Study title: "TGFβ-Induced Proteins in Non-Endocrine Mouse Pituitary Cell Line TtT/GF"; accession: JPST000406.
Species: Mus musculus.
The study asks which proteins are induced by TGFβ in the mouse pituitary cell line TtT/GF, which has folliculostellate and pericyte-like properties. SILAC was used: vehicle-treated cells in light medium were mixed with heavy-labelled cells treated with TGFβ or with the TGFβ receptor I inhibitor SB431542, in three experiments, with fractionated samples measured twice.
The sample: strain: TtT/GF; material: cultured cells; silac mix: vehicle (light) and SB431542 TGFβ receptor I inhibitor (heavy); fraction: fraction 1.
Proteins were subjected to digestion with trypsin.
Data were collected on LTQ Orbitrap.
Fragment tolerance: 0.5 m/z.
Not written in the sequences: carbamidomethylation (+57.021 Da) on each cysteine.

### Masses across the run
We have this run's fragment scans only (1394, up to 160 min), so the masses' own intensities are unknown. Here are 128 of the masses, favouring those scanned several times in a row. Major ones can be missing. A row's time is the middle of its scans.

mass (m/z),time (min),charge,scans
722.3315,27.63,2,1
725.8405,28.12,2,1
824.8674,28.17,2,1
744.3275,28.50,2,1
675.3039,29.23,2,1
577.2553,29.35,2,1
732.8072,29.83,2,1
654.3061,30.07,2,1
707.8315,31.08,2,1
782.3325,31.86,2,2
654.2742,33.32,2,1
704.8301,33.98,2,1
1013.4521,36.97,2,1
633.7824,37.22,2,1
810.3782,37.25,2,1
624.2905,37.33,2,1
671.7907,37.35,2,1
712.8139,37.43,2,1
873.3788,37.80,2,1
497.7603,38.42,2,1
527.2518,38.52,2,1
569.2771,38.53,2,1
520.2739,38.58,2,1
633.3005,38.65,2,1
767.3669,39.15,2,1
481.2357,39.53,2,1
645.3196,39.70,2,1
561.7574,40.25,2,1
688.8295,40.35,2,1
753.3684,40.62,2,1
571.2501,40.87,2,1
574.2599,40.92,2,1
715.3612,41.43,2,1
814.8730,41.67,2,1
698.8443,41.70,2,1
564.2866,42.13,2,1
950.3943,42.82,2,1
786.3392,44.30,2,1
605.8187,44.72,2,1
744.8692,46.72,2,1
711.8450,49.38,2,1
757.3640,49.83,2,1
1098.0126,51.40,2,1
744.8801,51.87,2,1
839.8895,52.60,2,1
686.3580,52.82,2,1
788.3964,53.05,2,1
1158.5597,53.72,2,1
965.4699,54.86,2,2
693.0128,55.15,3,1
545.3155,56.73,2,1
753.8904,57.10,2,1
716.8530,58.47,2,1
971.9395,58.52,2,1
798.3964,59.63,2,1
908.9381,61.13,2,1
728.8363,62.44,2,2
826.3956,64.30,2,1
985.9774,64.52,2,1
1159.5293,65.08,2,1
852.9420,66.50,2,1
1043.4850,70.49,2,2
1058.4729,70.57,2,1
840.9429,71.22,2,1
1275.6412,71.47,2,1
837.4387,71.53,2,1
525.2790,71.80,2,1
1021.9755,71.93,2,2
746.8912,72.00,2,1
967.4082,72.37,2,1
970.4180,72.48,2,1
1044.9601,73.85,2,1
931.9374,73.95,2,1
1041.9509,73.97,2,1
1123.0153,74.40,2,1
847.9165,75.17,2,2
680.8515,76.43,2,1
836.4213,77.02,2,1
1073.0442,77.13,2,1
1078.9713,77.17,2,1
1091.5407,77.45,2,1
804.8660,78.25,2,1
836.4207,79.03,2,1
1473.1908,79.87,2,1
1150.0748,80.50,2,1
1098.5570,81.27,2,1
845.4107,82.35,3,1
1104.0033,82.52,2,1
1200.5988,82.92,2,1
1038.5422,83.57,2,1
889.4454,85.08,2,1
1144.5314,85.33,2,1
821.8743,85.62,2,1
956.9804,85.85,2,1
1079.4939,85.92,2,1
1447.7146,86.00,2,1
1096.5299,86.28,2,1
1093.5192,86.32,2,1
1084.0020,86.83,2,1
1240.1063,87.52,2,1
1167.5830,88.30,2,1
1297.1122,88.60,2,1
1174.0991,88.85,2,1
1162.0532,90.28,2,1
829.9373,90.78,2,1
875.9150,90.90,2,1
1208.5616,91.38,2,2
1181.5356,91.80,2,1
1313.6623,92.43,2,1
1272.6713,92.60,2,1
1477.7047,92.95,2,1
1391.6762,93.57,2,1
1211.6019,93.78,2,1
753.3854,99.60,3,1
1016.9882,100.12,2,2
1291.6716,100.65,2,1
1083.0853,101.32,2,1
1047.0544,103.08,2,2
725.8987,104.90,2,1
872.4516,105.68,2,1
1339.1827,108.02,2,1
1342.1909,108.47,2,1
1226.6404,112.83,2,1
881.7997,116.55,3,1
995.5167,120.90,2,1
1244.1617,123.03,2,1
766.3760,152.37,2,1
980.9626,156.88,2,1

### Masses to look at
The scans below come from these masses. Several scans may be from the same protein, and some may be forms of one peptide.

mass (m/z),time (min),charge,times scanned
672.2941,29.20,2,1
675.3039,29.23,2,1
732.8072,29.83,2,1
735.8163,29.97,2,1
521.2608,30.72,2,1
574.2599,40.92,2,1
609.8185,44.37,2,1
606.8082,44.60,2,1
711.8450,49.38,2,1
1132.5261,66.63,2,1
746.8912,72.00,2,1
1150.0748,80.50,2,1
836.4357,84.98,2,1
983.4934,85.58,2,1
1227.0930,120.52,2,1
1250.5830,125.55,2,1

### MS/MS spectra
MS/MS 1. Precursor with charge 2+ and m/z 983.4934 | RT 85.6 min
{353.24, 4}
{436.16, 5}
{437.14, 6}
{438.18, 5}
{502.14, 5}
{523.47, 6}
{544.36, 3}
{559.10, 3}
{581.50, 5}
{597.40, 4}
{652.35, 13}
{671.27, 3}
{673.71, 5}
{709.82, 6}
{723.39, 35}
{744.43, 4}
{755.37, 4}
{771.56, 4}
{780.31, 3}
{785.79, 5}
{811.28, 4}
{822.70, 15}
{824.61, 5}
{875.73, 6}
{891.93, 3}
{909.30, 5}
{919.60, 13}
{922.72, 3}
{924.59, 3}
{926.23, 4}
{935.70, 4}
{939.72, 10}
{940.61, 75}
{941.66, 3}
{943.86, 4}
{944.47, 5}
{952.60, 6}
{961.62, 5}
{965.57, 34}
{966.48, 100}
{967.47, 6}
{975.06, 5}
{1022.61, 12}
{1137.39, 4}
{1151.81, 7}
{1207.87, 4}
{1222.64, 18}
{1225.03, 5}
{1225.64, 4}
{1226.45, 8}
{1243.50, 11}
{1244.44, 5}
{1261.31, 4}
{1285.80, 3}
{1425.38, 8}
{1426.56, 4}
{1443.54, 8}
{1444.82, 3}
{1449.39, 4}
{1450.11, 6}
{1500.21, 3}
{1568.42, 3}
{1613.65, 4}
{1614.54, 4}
Peak labels: {"353.24": "y3 +ATR(+6.02)", "523.47": "y5 +GL", "652.35": "y6 +E", "723.39": "y7 +A", "822.70": "y8 +V", "935.70": "y9 +L", "1022.61": "y10 +S", "1151.81": "y11 +E", "1222.64": "y12 +A", "744.43": "b7", "944.47": "b9 +AE", "1243.50": "b12 +SLV", "1443.54": "b14 +AE", "1613.65": "b16 +GL", "1225.64": "b12-H2O", "1226.45": "b12-NH3", "1244.44": "b12 isotope", "1614.54": "b16 isotope"}
Peptide candidates: {"DTNGENIAESLVAEGLATR(+6.02)": "99%"}

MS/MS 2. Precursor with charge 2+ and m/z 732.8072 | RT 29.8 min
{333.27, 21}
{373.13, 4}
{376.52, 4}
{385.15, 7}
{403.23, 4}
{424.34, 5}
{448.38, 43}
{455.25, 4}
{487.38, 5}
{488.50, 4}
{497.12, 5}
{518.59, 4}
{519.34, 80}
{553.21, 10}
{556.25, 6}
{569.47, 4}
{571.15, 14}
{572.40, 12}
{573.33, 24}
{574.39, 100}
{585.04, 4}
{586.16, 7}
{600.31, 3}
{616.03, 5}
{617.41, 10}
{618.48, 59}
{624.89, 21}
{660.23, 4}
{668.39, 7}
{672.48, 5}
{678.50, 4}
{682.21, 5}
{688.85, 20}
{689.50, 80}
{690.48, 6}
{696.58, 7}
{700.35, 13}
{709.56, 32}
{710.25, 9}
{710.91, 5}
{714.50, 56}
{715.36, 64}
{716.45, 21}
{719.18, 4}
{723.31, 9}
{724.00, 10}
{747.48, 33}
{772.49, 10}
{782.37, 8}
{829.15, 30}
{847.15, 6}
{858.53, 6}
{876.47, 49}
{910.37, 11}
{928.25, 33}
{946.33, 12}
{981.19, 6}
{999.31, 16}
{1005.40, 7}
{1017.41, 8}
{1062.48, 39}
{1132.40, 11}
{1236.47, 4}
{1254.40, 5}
Peak labels: {"333.27": "y3 +SAR", "448.38": "y4 +D", "519.34": "y5 +A", "618.48": "y6 +V", "747.48": "y7 +E", "876.47": "y8 +E", "1005.40": "y9 +E", "1062.48": "y10 +G", "624.89": "y12^2 +GE", "668.39": "y13^2 +S", "403.23": "b4", "946.33": "b9", "1017.41": "b10 +A", "1132.40": "b11 +D", "600.31": "y6-H2O", "858.53": "y8-H2O", "385.15": "b4-H2O", "571.15": "b6-H2O", "700.35": "b7-H2O", "999.31": "b10-H2O", "724.00": "parent-H2O^2"}
Peptide candidates: {"ESGEGEEEVADSAR": "99%"}

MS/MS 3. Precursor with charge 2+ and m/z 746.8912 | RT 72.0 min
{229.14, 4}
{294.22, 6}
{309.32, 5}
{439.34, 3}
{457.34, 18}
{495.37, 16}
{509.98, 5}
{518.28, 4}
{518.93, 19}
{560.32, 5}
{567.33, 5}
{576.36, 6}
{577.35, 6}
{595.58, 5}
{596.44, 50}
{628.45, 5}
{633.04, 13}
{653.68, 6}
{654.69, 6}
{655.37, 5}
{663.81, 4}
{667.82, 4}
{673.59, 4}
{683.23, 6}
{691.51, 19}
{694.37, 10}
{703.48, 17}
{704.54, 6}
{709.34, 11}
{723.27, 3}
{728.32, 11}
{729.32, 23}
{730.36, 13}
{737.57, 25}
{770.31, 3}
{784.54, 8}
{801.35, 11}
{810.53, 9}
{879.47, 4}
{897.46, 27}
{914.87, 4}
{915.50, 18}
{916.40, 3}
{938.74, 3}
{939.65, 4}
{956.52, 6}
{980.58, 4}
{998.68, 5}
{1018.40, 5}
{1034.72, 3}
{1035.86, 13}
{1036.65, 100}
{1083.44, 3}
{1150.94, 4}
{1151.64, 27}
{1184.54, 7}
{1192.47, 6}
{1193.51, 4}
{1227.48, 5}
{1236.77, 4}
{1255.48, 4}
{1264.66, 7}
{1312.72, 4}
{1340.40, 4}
Peak labels: {"309.32": "y2 +QR(+6.02)", "495.37": "y3 +W", "596.44": "y4 +T", "709.34": "y5 +I", "810.53": "y6 +T", "939.65": "y7 +E", "1036.65": "y8 +P", "518.93": "y8^2", "1151.64": "y9 +D", "576.36": "y9^2", "1264.66": "y10 +I", "633.04": "y10^2", "229.14": "b2 +LD", "457.34": "b4 +ID", "683.23": "b6 +PE", "784.54": "b7 +T", "897.46": "b8 +I", "998.68": "b9 +T", "1184.54": "b10 +W", "1312.72": "b11 +Q", "691.51": "y5-H2O", "439.34": "b4-H2O", "879.47": "b8-H2O", "980.58": "b9-H2O", "655.37": "a6"}
Peptide candidates: {"LDIDPETITWQR(+6.02)": "99%"}

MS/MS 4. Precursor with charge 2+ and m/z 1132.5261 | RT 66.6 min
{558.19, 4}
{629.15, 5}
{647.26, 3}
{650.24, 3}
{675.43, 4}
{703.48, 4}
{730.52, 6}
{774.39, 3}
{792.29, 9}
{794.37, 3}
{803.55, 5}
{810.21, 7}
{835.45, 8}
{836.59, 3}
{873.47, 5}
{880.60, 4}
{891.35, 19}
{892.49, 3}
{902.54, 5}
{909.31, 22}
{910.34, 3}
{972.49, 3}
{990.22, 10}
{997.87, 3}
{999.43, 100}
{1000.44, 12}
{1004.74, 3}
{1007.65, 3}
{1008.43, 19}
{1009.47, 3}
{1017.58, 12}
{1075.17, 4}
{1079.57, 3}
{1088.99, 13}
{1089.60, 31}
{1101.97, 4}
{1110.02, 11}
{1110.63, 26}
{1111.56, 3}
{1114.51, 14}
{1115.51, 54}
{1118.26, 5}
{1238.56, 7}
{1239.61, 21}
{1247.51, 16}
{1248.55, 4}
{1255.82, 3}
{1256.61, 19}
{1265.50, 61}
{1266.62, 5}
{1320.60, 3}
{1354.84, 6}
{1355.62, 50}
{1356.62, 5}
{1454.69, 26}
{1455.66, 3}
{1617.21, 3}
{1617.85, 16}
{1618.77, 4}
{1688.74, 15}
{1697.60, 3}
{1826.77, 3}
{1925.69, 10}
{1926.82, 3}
Peak labels: {"730.52": "y6", "902.54": "y8 +GD", "999.43": "y9 +P", "1256.61": "y11 +QE", "1355.62": "y12 +V", "1454.69": "y13 +V", "1617.85": "y14 +Y", "1688.74": "y15 +A", "1075.17": "y20^2", "647.26": "b7", "810.21": "b8 +Y", "909.31": "b9 +V", "1008.43": "b10 +V", "1265.50": "b12 +QE", "1697.60": "b16", "1826.77": "b17 +E", "1925.69": "b18 +V", "1238.56": "y11-H2O", "1239.61": "y11-NH3", "558.19": "b6-H2O", "629.15": "b7-H2O", "792.29": "b8-H2O", "891.35": "b9-H2O", "1247.51": "b12-H2O", "892.49": "b9-H2O isotope", "910.34": "b9 isotope", "1000.44": "y9 isotope", "1009.47": "b10 isotope", "1266.62": "b12 isotope", "1356.62": "y12 isotope", "1455.66": "y13 isotope", "1618.77": "y14 isotope", "1926.82": "b18 isotope"}
Peptide candidates: {"DGSCGVAYVVQEPGDYEVSVK(+6.02)": "99%"}

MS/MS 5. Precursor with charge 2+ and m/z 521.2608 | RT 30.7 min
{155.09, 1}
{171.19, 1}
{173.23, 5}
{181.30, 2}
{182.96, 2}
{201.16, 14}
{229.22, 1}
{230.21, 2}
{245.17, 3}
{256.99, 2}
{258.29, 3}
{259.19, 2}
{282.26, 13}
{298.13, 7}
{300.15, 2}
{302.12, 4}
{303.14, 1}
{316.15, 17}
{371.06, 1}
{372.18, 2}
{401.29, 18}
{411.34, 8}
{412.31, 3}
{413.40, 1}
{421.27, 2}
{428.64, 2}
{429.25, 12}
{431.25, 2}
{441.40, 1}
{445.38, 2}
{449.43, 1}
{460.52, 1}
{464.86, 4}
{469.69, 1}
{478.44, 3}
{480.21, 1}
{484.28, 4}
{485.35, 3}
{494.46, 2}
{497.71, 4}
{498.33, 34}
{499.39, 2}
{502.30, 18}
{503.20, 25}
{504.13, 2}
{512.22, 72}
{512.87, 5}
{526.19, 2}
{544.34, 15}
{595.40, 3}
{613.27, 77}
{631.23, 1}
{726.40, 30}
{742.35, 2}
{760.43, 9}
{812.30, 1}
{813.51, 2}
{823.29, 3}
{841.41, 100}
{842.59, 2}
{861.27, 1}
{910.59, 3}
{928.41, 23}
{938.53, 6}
Peak labels: {"282.26": "y2 +TR(+6.02)", "498.33": "y4 +SE", "613.27": "y5 +D", "726.40": "y6 +L", "841.41": "y7 +D", "421.27": "y7^2", "928.41": "y8 +S", "464.86": "y8^2", "201.16": "b2 +LS", "316.15": "b3 +D", "429.25": "b4 +L", "544.34": "b5 +D", "760.43": "b7 +SE", "595.40": "y5-H2O", "910.59": "y8-H2O", "298.13": "b3-H2O", "526.19": "b5-H2O", "742.35": "b7-H2O", "173.23": "a2", "401.29": "a4", "512.22": "parent-H2O^2", "499.39": "y4 isotope", "842.59": "y7 isotope"}
Peptide candidates: {"LSDLDSETR(+6.02)": "99%"}

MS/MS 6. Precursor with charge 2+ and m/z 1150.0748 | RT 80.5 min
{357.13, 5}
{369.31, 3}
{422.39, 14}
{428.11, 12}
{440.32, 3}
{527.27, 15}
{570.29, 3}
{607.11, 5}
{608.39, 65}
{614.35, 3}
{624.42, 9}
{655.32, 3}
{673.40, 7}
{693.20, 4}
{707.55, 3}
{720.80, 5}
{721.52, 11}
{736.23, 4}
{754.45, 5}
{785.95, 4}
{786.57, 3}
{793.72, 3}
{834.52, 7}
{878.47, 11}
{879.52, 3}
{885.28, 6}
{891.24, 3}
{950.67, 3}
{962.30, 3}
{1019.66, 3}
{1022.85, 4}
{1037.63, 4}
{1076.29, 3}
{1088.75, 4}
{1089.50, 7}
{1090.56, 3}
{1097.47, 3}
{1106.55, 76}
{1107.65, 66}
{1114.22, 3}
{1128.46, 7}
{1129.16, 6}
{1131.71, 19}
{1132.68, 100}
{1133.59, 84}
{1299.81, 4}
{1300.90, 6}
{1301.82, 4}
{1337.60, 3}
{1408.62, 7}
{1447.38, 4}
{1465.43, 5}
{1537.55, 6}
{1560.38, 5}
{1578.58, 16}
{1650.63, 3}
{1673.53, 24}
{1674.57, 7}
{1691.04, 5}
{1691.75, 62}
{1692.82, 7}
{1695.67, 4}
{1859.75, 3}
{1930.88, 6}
Peak labels: {"369.31": "y3 +SEK(+6.02)", "440.32": "y4 +A", "608.39": "y6 +PA", "721.52": "y7 +I", "834.52": "y8 +L", "1337.60": "y12", "1408.62": "y13 +A", "1537.55": "y14 +E", "1650.63": "y15 +L", "891.24": "b8", "962.30": "b9 +A", "1465.43": "b13", "1578.58": "b14 +L", "1691.75": "b15 +I", "1859.75": "b17 +PA", "1930.88": "b18 +A", "422.39": "y4-H2O", "1673.53": "b15-H2O", "1674.57": "b15-H2O isotope", "1692.82": "b15 isotope"}
Peptide candidates: {"VYEGSILEADCDILIPAASEK(+6.02)": "90%"}

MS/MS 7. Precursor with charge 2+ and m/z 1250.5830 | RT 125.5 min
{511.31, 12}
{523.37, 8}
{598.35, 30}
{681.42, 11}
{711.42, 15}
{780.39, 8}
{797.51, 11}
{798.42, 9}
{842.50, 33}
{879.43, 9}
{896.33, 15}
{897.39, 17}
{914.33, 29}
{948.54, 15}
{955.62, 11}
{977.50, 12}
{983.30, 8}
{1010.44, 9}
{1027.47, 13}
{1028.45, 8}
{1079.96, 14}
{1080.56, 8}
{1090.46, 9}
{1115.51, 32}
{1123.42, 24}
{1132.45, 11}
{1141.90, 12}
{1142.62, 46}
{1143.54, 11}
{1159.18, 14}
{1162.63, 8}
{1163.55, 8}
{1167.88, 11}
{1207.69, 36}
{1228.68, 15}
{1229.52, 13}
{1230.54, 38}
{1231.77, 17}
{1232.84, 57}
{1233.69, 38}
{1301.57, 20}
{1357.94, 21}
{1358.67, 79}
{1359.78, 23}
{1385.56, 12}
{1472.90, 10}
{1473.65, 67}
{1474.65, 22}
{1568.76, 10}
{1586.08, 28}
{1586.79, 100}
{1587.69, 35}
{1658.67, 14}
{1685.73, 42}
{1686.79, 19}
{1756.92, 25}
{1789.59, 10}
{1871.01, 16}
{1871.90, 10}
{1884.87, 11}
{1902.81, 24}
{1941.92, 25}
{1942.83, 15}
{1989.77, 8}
Peak labels: {"511.31": "y5", "598.35": "y6 +S", "711.42": "y7 +L", "842.50": "y8 +M", "955.62": "y9 +I", "1115.51": "y10 +C", "1230.54": "y11 +D", "1301.57": "y12 +A", "1358.67": "y13 +G", "1473.65": "y14 +D", "1586.79": "y15 +L", "1685.73": "y16 +V", "1756.92": "y17 +A", "879.43": "y17^2", "1871.01": "y18 +N", "1941.92": "y19 +A", "914.33": "b10", "1027.47": "b11 +L", "1142.62": "b12 +D", "1385.56": "b15 +GAD", "1658.67": "b17 +CI", "1902.81": "b19 +ML", "1989.77": "b20 +S", "1568.76": "y15-H2O", "896.33": "b10-H2O", "897.39": "b10-NH3", "1010.44": "b11-NH3", "1884.87": "b19-H2O", "1028.45": "b11 isotope", "1143.54": "b12 isotope", "1359.78": "y13 isotope", "1474.65": "y14 isotope", "1587.69": "y15 isotope", "1686.79": "y16 isotope", "1871.90": "y18 isotope", "1942.83": "y19 isotope"}
Peptide candidates: {"AEGSDVANAVLDGADCIMLSGETAK(+6.02)": "99%"}

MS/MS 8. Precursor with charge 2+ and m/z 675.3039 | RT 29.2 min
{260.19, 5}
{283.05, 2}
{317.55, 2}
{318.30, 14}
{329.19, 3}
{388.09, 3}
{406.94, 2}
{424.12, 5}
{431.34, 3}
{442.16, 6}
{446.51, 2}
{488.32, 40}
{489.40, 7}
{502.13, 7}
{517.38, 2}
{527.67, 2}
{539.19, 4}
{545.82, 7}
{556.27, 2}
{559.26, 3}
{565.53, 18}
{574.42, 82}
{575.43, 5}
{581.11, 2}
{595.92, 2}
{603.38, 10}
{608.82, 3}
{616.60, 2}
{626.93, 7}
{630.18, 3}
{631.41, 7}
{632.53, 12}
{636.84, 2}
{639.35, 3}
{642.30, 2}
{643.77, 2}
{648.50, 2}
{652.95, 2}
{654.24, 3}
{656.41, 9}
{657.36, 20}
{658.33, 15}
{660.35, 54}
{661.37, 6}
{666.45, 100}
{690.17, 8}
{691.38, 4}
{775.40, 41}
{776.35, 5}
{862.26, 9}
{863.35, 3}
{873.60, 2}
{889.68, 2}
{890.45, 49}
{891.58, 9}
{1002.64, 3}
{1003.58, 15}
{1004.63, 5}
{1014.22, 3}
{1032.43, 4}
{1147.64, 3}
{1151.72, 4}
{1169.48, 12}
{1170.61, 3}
Peak labels: {"318.30": "y2 +HR(+6.02)", "431.34": "y3 +I", "488.32": "y4 +G", "603.38": "y5 +D", "660.35": "y6 +G", "775.40": "y7 +D", "890.45": "y8 +D", "1003.58": "y9 +L", "545.82": "y10^2 +S", "1147.64": "y11 +G", "574.42": "y11^2", "260.19": "b3 +SDG", "690.17": "b7", "862.26": "b9 +GD", "1032.43": "b11 +GI", "1169.48": "b12 +H", "642.30": "y6-H2O", "565.53": "y11-H2O^2", "329.19": "b4-H2O", "442.16": "b5-H2O", "666.45": "parent-H2O^2", "489.40": "y4 isotope", "661.37": "y6 isotope", "776.35": "y7 isotope", "863.35": "b9 isotope", "891.58": "y8 isotope", "1004.63": "y9 isotope", "1170.61": "b12 isotope"}
Peptide candidates: {"SDGSLDDGDGIHR(+6.02)": "99%"}

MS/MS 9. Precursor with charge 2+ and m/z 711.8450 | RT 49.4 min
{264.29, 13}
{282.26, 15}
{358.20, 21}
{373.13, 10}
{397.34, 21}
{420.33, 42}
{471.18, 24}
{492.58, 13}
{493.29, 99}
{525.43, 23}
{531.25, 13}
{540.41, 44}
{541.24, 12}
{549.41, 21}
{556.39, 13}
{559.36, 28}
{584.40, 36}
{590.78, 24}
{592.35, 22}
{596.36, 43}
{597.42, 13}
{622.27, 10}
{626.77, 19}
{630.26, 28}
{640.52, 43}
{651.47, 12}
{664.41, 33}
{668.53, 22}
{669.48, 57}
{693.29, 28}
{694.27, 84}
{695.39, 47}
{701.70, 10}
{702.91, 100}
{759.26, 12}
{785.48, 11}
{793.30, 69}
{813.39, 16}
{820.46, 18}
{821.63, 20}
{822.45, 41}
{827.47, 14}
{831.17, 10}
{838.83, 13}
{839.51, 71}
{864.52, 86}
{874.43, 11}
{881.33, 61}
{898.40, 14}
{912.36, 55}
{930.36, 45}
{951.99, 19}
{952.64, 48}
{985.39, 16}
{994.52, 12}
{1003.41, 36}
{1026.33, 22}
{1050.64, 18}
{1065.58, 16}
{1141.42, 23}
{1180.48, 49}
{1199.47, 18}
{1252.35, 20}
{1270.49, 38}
Peak labels: {"420.33": "y4", "549.41": "y5 +E", "664.41": "y6 +D", "793.30": "y7 +E", "397.34": "y7^2", "864.52": "y8 +A", "1050.64": "y9 +W", "626.77": "y11^2 +SD", "373.13": "b4", "559.36": "b5 +W", "630.26": "b6 +A", "759.26": "b7 +E", "874.43": "b8 +D", "1003.41": "b9 +E", "1199.47": "b11 +PV", "1270.49": "b12 +A", "985.39": "b9-H2O", "531.25": "a5 or y5-H2O", "1252.35": "y11 or b12-H2O", "702.91": "parent-H2O^2"}
Peptide candidates: {"GLSDWAEDEPVAK(+6.02)": "99%"}

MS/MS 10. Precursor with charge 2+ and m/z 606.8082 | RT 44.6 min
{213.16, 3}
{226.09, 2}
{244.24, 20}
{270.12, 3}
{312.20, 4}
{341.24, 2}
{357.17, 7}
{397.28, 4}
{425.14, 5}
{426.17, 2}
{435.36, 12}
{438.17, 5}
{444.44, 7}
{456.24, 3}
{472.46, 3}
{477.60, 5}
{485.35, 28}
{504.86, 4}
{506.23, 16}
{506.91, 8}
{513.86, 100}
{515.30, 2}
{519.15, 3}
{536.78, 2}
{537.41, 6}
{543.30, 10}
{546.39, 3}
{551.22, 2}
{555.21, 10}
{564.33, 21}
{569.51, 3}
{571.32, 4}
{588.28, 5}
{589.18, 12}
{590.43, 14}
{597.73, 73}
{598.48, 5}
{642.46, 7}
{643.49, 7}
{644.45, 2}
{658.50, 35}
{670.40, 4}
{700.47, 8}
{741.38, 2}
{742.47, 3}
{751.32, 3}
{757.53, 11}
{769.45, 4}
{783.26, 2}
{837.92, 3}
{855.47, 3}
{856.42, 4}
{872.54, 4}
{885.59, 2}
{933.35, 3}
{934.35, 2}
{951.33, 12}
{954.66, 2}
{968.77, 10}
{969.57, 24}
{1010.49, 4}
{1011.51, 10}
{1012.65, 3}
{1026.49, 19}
Peak labels: {"357.17": "y3 +LPK", "444.44": "y4 +S", "543.30": "y5 +V", "658.50": "y6 +D", "757.53": "y7 +V", "872.54": "y8 +D", "485.35": "y9^2 +P", "1026.49": "y10 +G", "513.86": "y10^2", "341.24": "b4", "456.24": "b5 +D", "555.21": "b6 +V", "670.40": "b7 +D", "769.45": "b8 +V", "856.42": "b9 +S", "855.47": "y8-NH3", "438.17": "b5-H2O", "537.41": "b6-H2O", "751.32": "b8-H2O", "244.24": "y2 or b3", "969.57": "y9 or b10", "597.73": "parent-H2O^2"}
Peptide candidates: {"GEGPDVDVSLPK": "99%"}

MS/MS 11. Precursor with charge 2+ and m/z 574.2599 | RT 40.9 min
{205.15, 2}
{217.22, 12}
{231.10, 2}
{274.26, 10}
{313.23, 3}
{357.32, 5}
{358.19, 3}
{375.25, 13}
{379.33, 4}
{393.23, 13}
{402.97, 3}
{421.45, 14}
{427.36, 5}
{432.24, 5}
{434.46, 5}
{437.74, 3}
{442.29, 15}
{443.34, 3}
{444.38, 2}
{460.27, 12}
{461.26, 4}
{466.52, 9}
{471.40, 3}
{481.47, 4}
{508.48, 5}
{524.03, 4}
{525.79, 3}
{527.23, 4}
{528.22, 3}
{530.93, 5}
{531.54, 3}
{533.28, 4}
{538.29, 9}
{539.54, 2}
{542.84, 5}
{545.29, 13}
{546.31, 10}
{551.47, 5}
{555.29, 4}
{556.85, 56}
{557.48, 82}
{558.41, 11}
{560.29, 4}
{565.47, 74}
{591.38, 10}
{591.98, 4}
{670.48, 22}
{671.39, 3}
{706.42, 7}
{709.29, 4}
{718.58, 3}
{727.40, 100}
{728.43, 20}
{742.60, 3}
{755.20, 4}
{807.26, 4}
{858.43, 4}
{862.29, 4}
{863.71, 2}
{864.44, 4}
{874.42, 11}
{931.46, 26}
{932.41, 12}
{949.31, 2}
Peak labels: {"442.29": "y3 +TCR(+6.02)", "557.48": "y4 +D", "670.48": "y5 +I", "727.40": "y6 +G", "874.42": "y7 +F", "931.46": "y8 +G", "466.52": "y8^2", "217.22": "b2 +TD", "274.26": "b3 +G", "421.45": "b4 +F", "591.38": "b6 +GI", "706.42": "b7 +D", "460.27": "b5-H2O", "393.23": "a4", "565.47": "parent-H2O^2", "443.34": "y3 isotope", "461.26": "b5-H2O isotope", "558.41": "y4 isotope", "671.39": "y5 isotope", "728.43": "y6 isotope", "932.41": "y8 isotope"}
Peptide candidates: {"TDGFGIDTCR(+6.02)": "99%"}

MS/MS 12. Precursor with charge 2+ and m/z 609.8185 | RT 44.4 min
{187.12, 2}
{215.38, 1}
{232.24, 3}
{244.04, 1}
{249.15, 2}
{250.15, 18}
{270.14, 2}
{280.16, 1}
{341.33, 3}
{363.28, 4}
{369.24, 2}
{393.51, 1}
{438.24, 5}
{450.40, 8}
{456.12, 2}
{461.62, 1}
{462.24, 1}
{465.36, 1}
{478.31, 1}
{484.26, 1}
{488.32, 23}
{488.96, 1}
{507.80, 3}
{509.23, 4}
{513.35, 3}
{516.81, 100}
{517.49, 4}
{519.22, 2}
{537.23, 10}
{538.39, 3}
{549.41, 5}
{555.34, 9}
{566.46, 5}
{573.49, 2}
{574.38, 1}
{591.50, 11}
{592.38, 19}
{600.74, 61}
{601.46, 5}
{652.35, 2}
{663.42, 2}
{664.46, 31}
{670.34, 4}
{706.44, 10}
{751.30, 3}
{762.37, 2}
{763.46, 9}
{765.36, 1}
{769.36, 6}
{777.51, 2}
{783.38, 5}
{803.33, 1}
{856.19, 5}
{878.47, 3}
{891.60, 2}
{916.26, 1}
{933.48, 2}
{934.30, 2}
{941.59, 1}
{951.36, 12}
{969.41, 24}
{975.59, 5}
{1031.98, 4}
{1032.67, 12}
Against scan 10, this peptide measures about 6.02 Da heavier. The peaks in common include that scan's b4, b5, b6, b7 and b8. Shifted by that mass: that scan's y3 to 363.28, y4 to 450.40, y5 to 549.41, y6 to 664.46, y7 to 763.46.
Peak labels: {"250.15": "y2 +PK(+6.02)", "363.28": "y3 +L", "450.40": "y4 +S", "549.41": "y5 +V", "664.46": "y6 +D", "763.46": "y7 +V", "878.47": "y8 +D", "975.59": "y9 +P", "488.32": "y9^2", "1032.67": "y10 +G", "516.81": "y10^2", "341.33": "b4", "456.12": "b5 +D", "555.34": "b6 +V", "670.34": "b7 +D", "769.36": "b8 +V", "969.41": "b10 +SL", "232.24": "y2-H2O", "438.24": "b5-H2O", "537.23": "b6-H2O", "751.30": "b8-H2O", "951.36": "b10-H2O", "600.74": "parent-H2O^2", "538.39": "b6-H2O isotope"}
Peptide candidates: {"GEGPDVDVSLPK(+6.02)": "99%"}

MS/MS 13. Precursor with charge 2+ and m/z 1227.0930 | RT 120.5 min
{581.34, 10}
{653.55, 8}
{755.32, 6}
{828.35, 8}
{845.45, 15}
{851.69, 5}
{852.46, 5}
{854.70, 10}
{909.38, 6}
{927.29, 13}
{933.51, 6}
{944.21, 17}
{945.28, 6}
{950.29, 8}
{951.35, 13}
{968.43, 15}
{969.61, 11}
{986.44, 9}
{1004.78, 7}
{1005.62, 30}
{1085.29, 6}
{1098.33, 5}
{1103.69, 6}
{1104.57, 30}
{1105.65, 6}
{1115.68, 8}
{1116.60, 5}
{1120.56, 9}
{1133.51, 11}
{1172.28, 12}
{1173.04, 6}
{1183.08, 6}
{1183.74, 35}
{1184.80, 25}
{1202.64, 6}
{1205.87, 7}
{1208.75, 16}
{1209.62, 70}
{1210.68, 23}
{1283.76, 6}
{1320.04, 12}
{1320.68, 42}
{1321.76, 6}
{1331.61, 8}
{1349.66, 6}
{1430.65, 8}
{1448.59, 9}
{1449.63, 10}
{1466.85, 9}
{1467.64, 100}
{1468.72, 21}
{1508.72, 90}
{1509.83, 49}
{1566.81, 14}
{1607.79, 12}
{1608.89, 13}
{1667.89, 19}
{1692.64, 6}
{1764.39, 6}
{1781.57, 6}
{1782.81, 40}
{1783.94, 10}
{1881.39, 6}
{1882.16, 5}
Peak labels: {"581.34": "y5", "845.45": "y7 +TY", "1005.62": "y8 +C", "1104.57": "y9 +V", "1320.68": "y11 +SE", "1467.64": "y12 +F", "1566.81": "y13 +V", "1667.89": "y14 +T", "1782.81": "y15 +D", "1085.29": "y19^2", "1120.56": "y20^2 +A", "986.44": "b10", "1133.51": "b11 +F", "1349.66": "b13 +SE", "1448.59": "b14 +V", "1608.89": "b15 +C", "1449.63": "y12-H2O", "968.43": "b10-H2O", "1115.68": "b11-H2O", "1202.64": "b12-H2O", "1331.61": "b13-H2O", "1430.65": "b14-H2O", "1692.64": "b16-NH3", "969.61": "b10-H2O isotope", "1321.76": "y11 isotope", "1468.72": "y12 isotope", "1783.94": "y15 isotope"}
Peptide candidates: {"VNAEGTVDTVFSEVCTYLDSLK(+6.02)": "99%"}

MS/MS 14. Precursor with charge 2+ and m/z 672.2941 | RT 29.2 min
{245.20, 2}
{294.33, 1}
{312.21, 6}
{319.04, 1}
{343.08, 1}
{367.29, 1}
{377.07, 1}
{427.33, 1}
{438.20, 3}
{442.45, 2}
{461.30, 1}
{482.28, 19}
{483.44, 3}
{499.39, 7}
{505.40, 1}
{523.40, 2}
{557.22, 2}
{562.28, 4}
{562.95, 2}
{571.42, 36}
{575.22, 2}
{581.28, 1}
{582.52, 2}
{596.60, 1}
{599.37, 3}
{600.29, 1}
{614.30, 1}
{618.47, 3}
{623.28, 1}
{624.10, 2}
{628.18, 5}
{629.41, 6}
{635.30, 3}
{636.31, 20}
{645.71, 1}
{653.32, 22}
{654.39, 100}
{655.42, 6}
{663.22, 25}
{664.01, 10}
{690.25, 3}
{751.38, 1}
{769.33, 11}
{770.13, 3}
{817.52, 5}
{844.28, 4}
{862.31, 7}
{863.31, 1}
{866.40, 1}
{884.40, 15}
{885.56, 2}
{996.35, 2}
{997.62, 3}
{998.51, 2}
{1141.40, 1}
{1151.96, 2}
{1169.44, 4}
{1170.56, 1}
Against scan 8, this peptide measures about 6.02 Da lighter. Recurring here: that scan's b7, b9 and b12. Shifted by that mass: that scan's y2 to 312.21, y4 to 482.28, y6 to 654.39, y7 to 769.33, y8 to 884.40.
Peak labels: {"312.21": "y2 +HR", "482.28": "y4 +GI", "654.39": "y6 +GD", "769.33": "y7 +D", "884.40": "y8 +D", "997.62": "y9 +L", "499.39": "y9^2", "571.42": "y11^2 +GS", "575.22": "b6", "690.25": "b7 +D", "862.31": "b9 +GD", "1169.44": "b12 +GIH", "636.31": "y6-H2O", "562.28": "y11-H2O^2", "557.22": "b6-H2O", "844.28": "b9-H2O", "663.22": "parent-H2O^2", "483.44": "y4 isotope", "655.42": "y6 isotope", "863.31": "b9 isotope", "885.56": "y8 isotope", "998.51": "y9 isotope", "1170.56": "b12 isotope"}
Peptide candidates: {"SDGSLDDGDGIHR": "99%"}

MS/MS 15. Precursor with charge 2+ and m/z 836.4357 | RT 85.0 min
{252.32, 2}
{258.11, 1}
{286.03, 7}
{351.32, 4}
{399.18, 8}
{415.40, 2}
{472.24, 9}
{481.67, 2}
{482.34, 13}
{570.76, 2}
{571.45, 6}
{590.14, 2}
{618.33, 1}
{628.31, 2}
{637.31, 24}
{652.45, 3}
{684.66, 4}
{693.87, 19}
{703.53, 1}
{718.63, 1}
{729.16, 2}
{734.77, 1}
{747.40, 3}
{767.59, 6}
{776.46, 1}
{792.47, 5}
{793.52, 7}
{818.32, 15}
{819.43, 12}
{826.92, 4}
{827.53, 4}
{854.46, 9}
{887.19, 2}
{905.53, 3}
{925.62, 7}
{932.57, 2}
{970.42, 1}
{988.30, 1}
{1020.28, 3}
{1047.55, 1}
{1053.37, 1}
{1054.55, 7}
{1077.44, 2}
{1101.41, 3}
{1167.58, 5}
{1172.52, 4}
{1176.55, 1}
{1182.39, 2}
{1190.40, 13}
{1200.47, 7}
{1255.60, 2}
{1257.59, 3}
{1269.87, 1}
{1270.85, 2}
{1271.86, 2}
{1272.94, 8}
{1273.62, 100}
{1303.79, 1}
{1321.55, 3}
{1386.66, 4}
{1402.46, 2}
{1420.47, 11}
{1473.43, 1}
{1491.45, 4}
Peak labels: {"415.40": "y3 +YAR(+6.02)", "472.24": "y4 +G", "571.45": "y5 +V", "932.57": "y8 +TFI", "1273.62": "y11 +PED", "637.31": "y11^2", "1386.66": "y12 +L", "693.87": "y12^2", "286.03": "b3 +DGL", "399.18": "b4 +L", "1101.41": "b10", "1200.47": "b11 +V", "1257.59": "b12 +G", "1420.47": "b13 +Y", "1255.60": "y11-H2O", "628.31": "y11-H2O^2", "1172.52": "a11", "827.53": "parent-H2O^2"}
Peptide candidates: {"DGLLPEDTFIVGYAR(+6.02)": "99%"}

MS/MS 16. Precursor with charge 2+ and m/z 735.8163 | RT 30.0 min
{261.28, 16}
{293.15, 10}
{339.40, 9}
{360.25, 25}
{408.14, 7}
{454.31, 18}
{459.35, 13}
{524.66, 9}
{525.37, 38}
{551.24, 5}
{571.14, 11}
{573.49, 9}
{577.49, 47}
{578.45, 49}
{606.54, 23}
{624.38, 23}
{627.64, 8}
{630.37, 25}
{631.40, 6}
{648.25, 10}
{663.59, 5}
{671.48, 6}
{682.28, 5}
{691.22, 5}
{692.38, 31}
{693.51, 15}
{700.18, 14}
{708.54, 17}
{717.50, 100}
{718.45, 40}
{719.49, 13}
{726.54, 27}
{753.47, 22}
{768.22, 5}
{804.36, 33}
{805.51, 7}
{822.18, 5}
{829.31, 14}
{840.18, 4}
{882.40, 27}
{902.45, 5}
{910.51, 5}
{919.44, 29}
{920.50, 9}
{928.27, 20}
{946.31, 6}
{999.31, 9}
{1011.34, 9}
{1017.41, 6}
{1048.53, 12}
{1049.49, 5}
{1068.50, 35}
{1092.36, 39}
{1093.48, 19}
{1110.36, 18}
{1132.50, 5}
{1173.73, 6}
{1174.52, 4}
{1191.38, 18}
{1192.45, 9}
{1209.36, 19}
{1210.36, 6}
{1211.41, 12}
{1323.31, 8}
Compared with scan 2, this peptide measures about 6.02 Da heavier. Shared peaks include that scan's b9, b10 and b11. Moved by the same mass: that scan's y3 to 339.40, y4 to 454.31, y5 to 525.37, y6 to 624.38, y7 to 753.47.
Peak labels: {"339.40": "y3 +SAR(+6.02)", "454.31": "y4 +D", "525.37": "y5 +A", "624.38": "y6 +V", "753.47": "y7 +E", "882.40": "y8 +E", "1068.50": "y10 +GE", "671.48": "y13^2 +SGE", "946.31": "b9", "1017.41": "b10 +A", "1132.50": "b11 +D", "829.31": "b8-H2O"}
Peptide candidates: {"ESGEGEEEVADSAR(+6.02)": "99%"}

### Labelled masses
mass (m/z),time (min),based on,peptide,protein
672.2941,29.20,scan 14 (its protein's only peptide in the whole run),SDGSLDDGDGIHR,Serinc1 (rests on one peptide)
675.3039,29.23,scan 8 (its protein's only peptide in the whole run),SDGSLDDGDGIHR(+6.02),Serinc1 (rests on one peptide)
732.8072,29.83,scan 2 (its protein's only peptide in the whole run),ESGEGEEEVADSAR,Lrrc47 (rests on one peptide)
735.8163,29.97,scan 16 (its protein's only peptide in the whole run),ESGEGEEEVADSAR(+6.02),Lrrc47 (rests on one peptide)
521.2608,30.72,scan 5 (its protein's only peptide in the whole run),LSDLDSETR(+6.02),Nudc (rests on one peptide)
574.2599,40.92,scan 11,TDGFGIDTCR(+6.02),Capns1
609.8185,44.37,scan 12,GEGPDVDVSLPK(+6.02),Ahnak
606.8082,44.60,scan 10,GEGPDVDVSLPK,Ahnak
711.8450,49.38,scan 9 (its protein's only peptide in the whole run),GLSDWAEDEPVAK(+6.02),Aldh3a1 (rests on one peptide)
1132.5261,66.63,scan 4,DGSCGVAYVVQEPGDYEVSVK(+6.02),Flna
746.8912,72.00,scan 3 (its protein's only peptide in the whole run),LDIDPETITWQR(+6.02),Mthfd1 (rests on one peptide)
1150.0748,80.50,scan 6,VYEGSILEADCDILIPAASEK(+6.02),Glud1
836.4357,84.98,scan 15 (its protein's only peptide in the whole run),DGLLPEDTFIVGYAR(+6.02),G6pdx (rests on one peptide)
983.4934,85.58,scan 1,DTNGENIAESLVAEGLATR(+6.02),Snd1
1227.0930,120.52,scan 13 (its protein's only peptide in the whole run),VNAEGTVDTVFSEVCTYLDSLK(+6.02),Ak1 (rests on one peptide)
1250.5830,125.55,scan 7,AEGSDVANAVLDGADCIMLSGETAK(+6.02),Pkm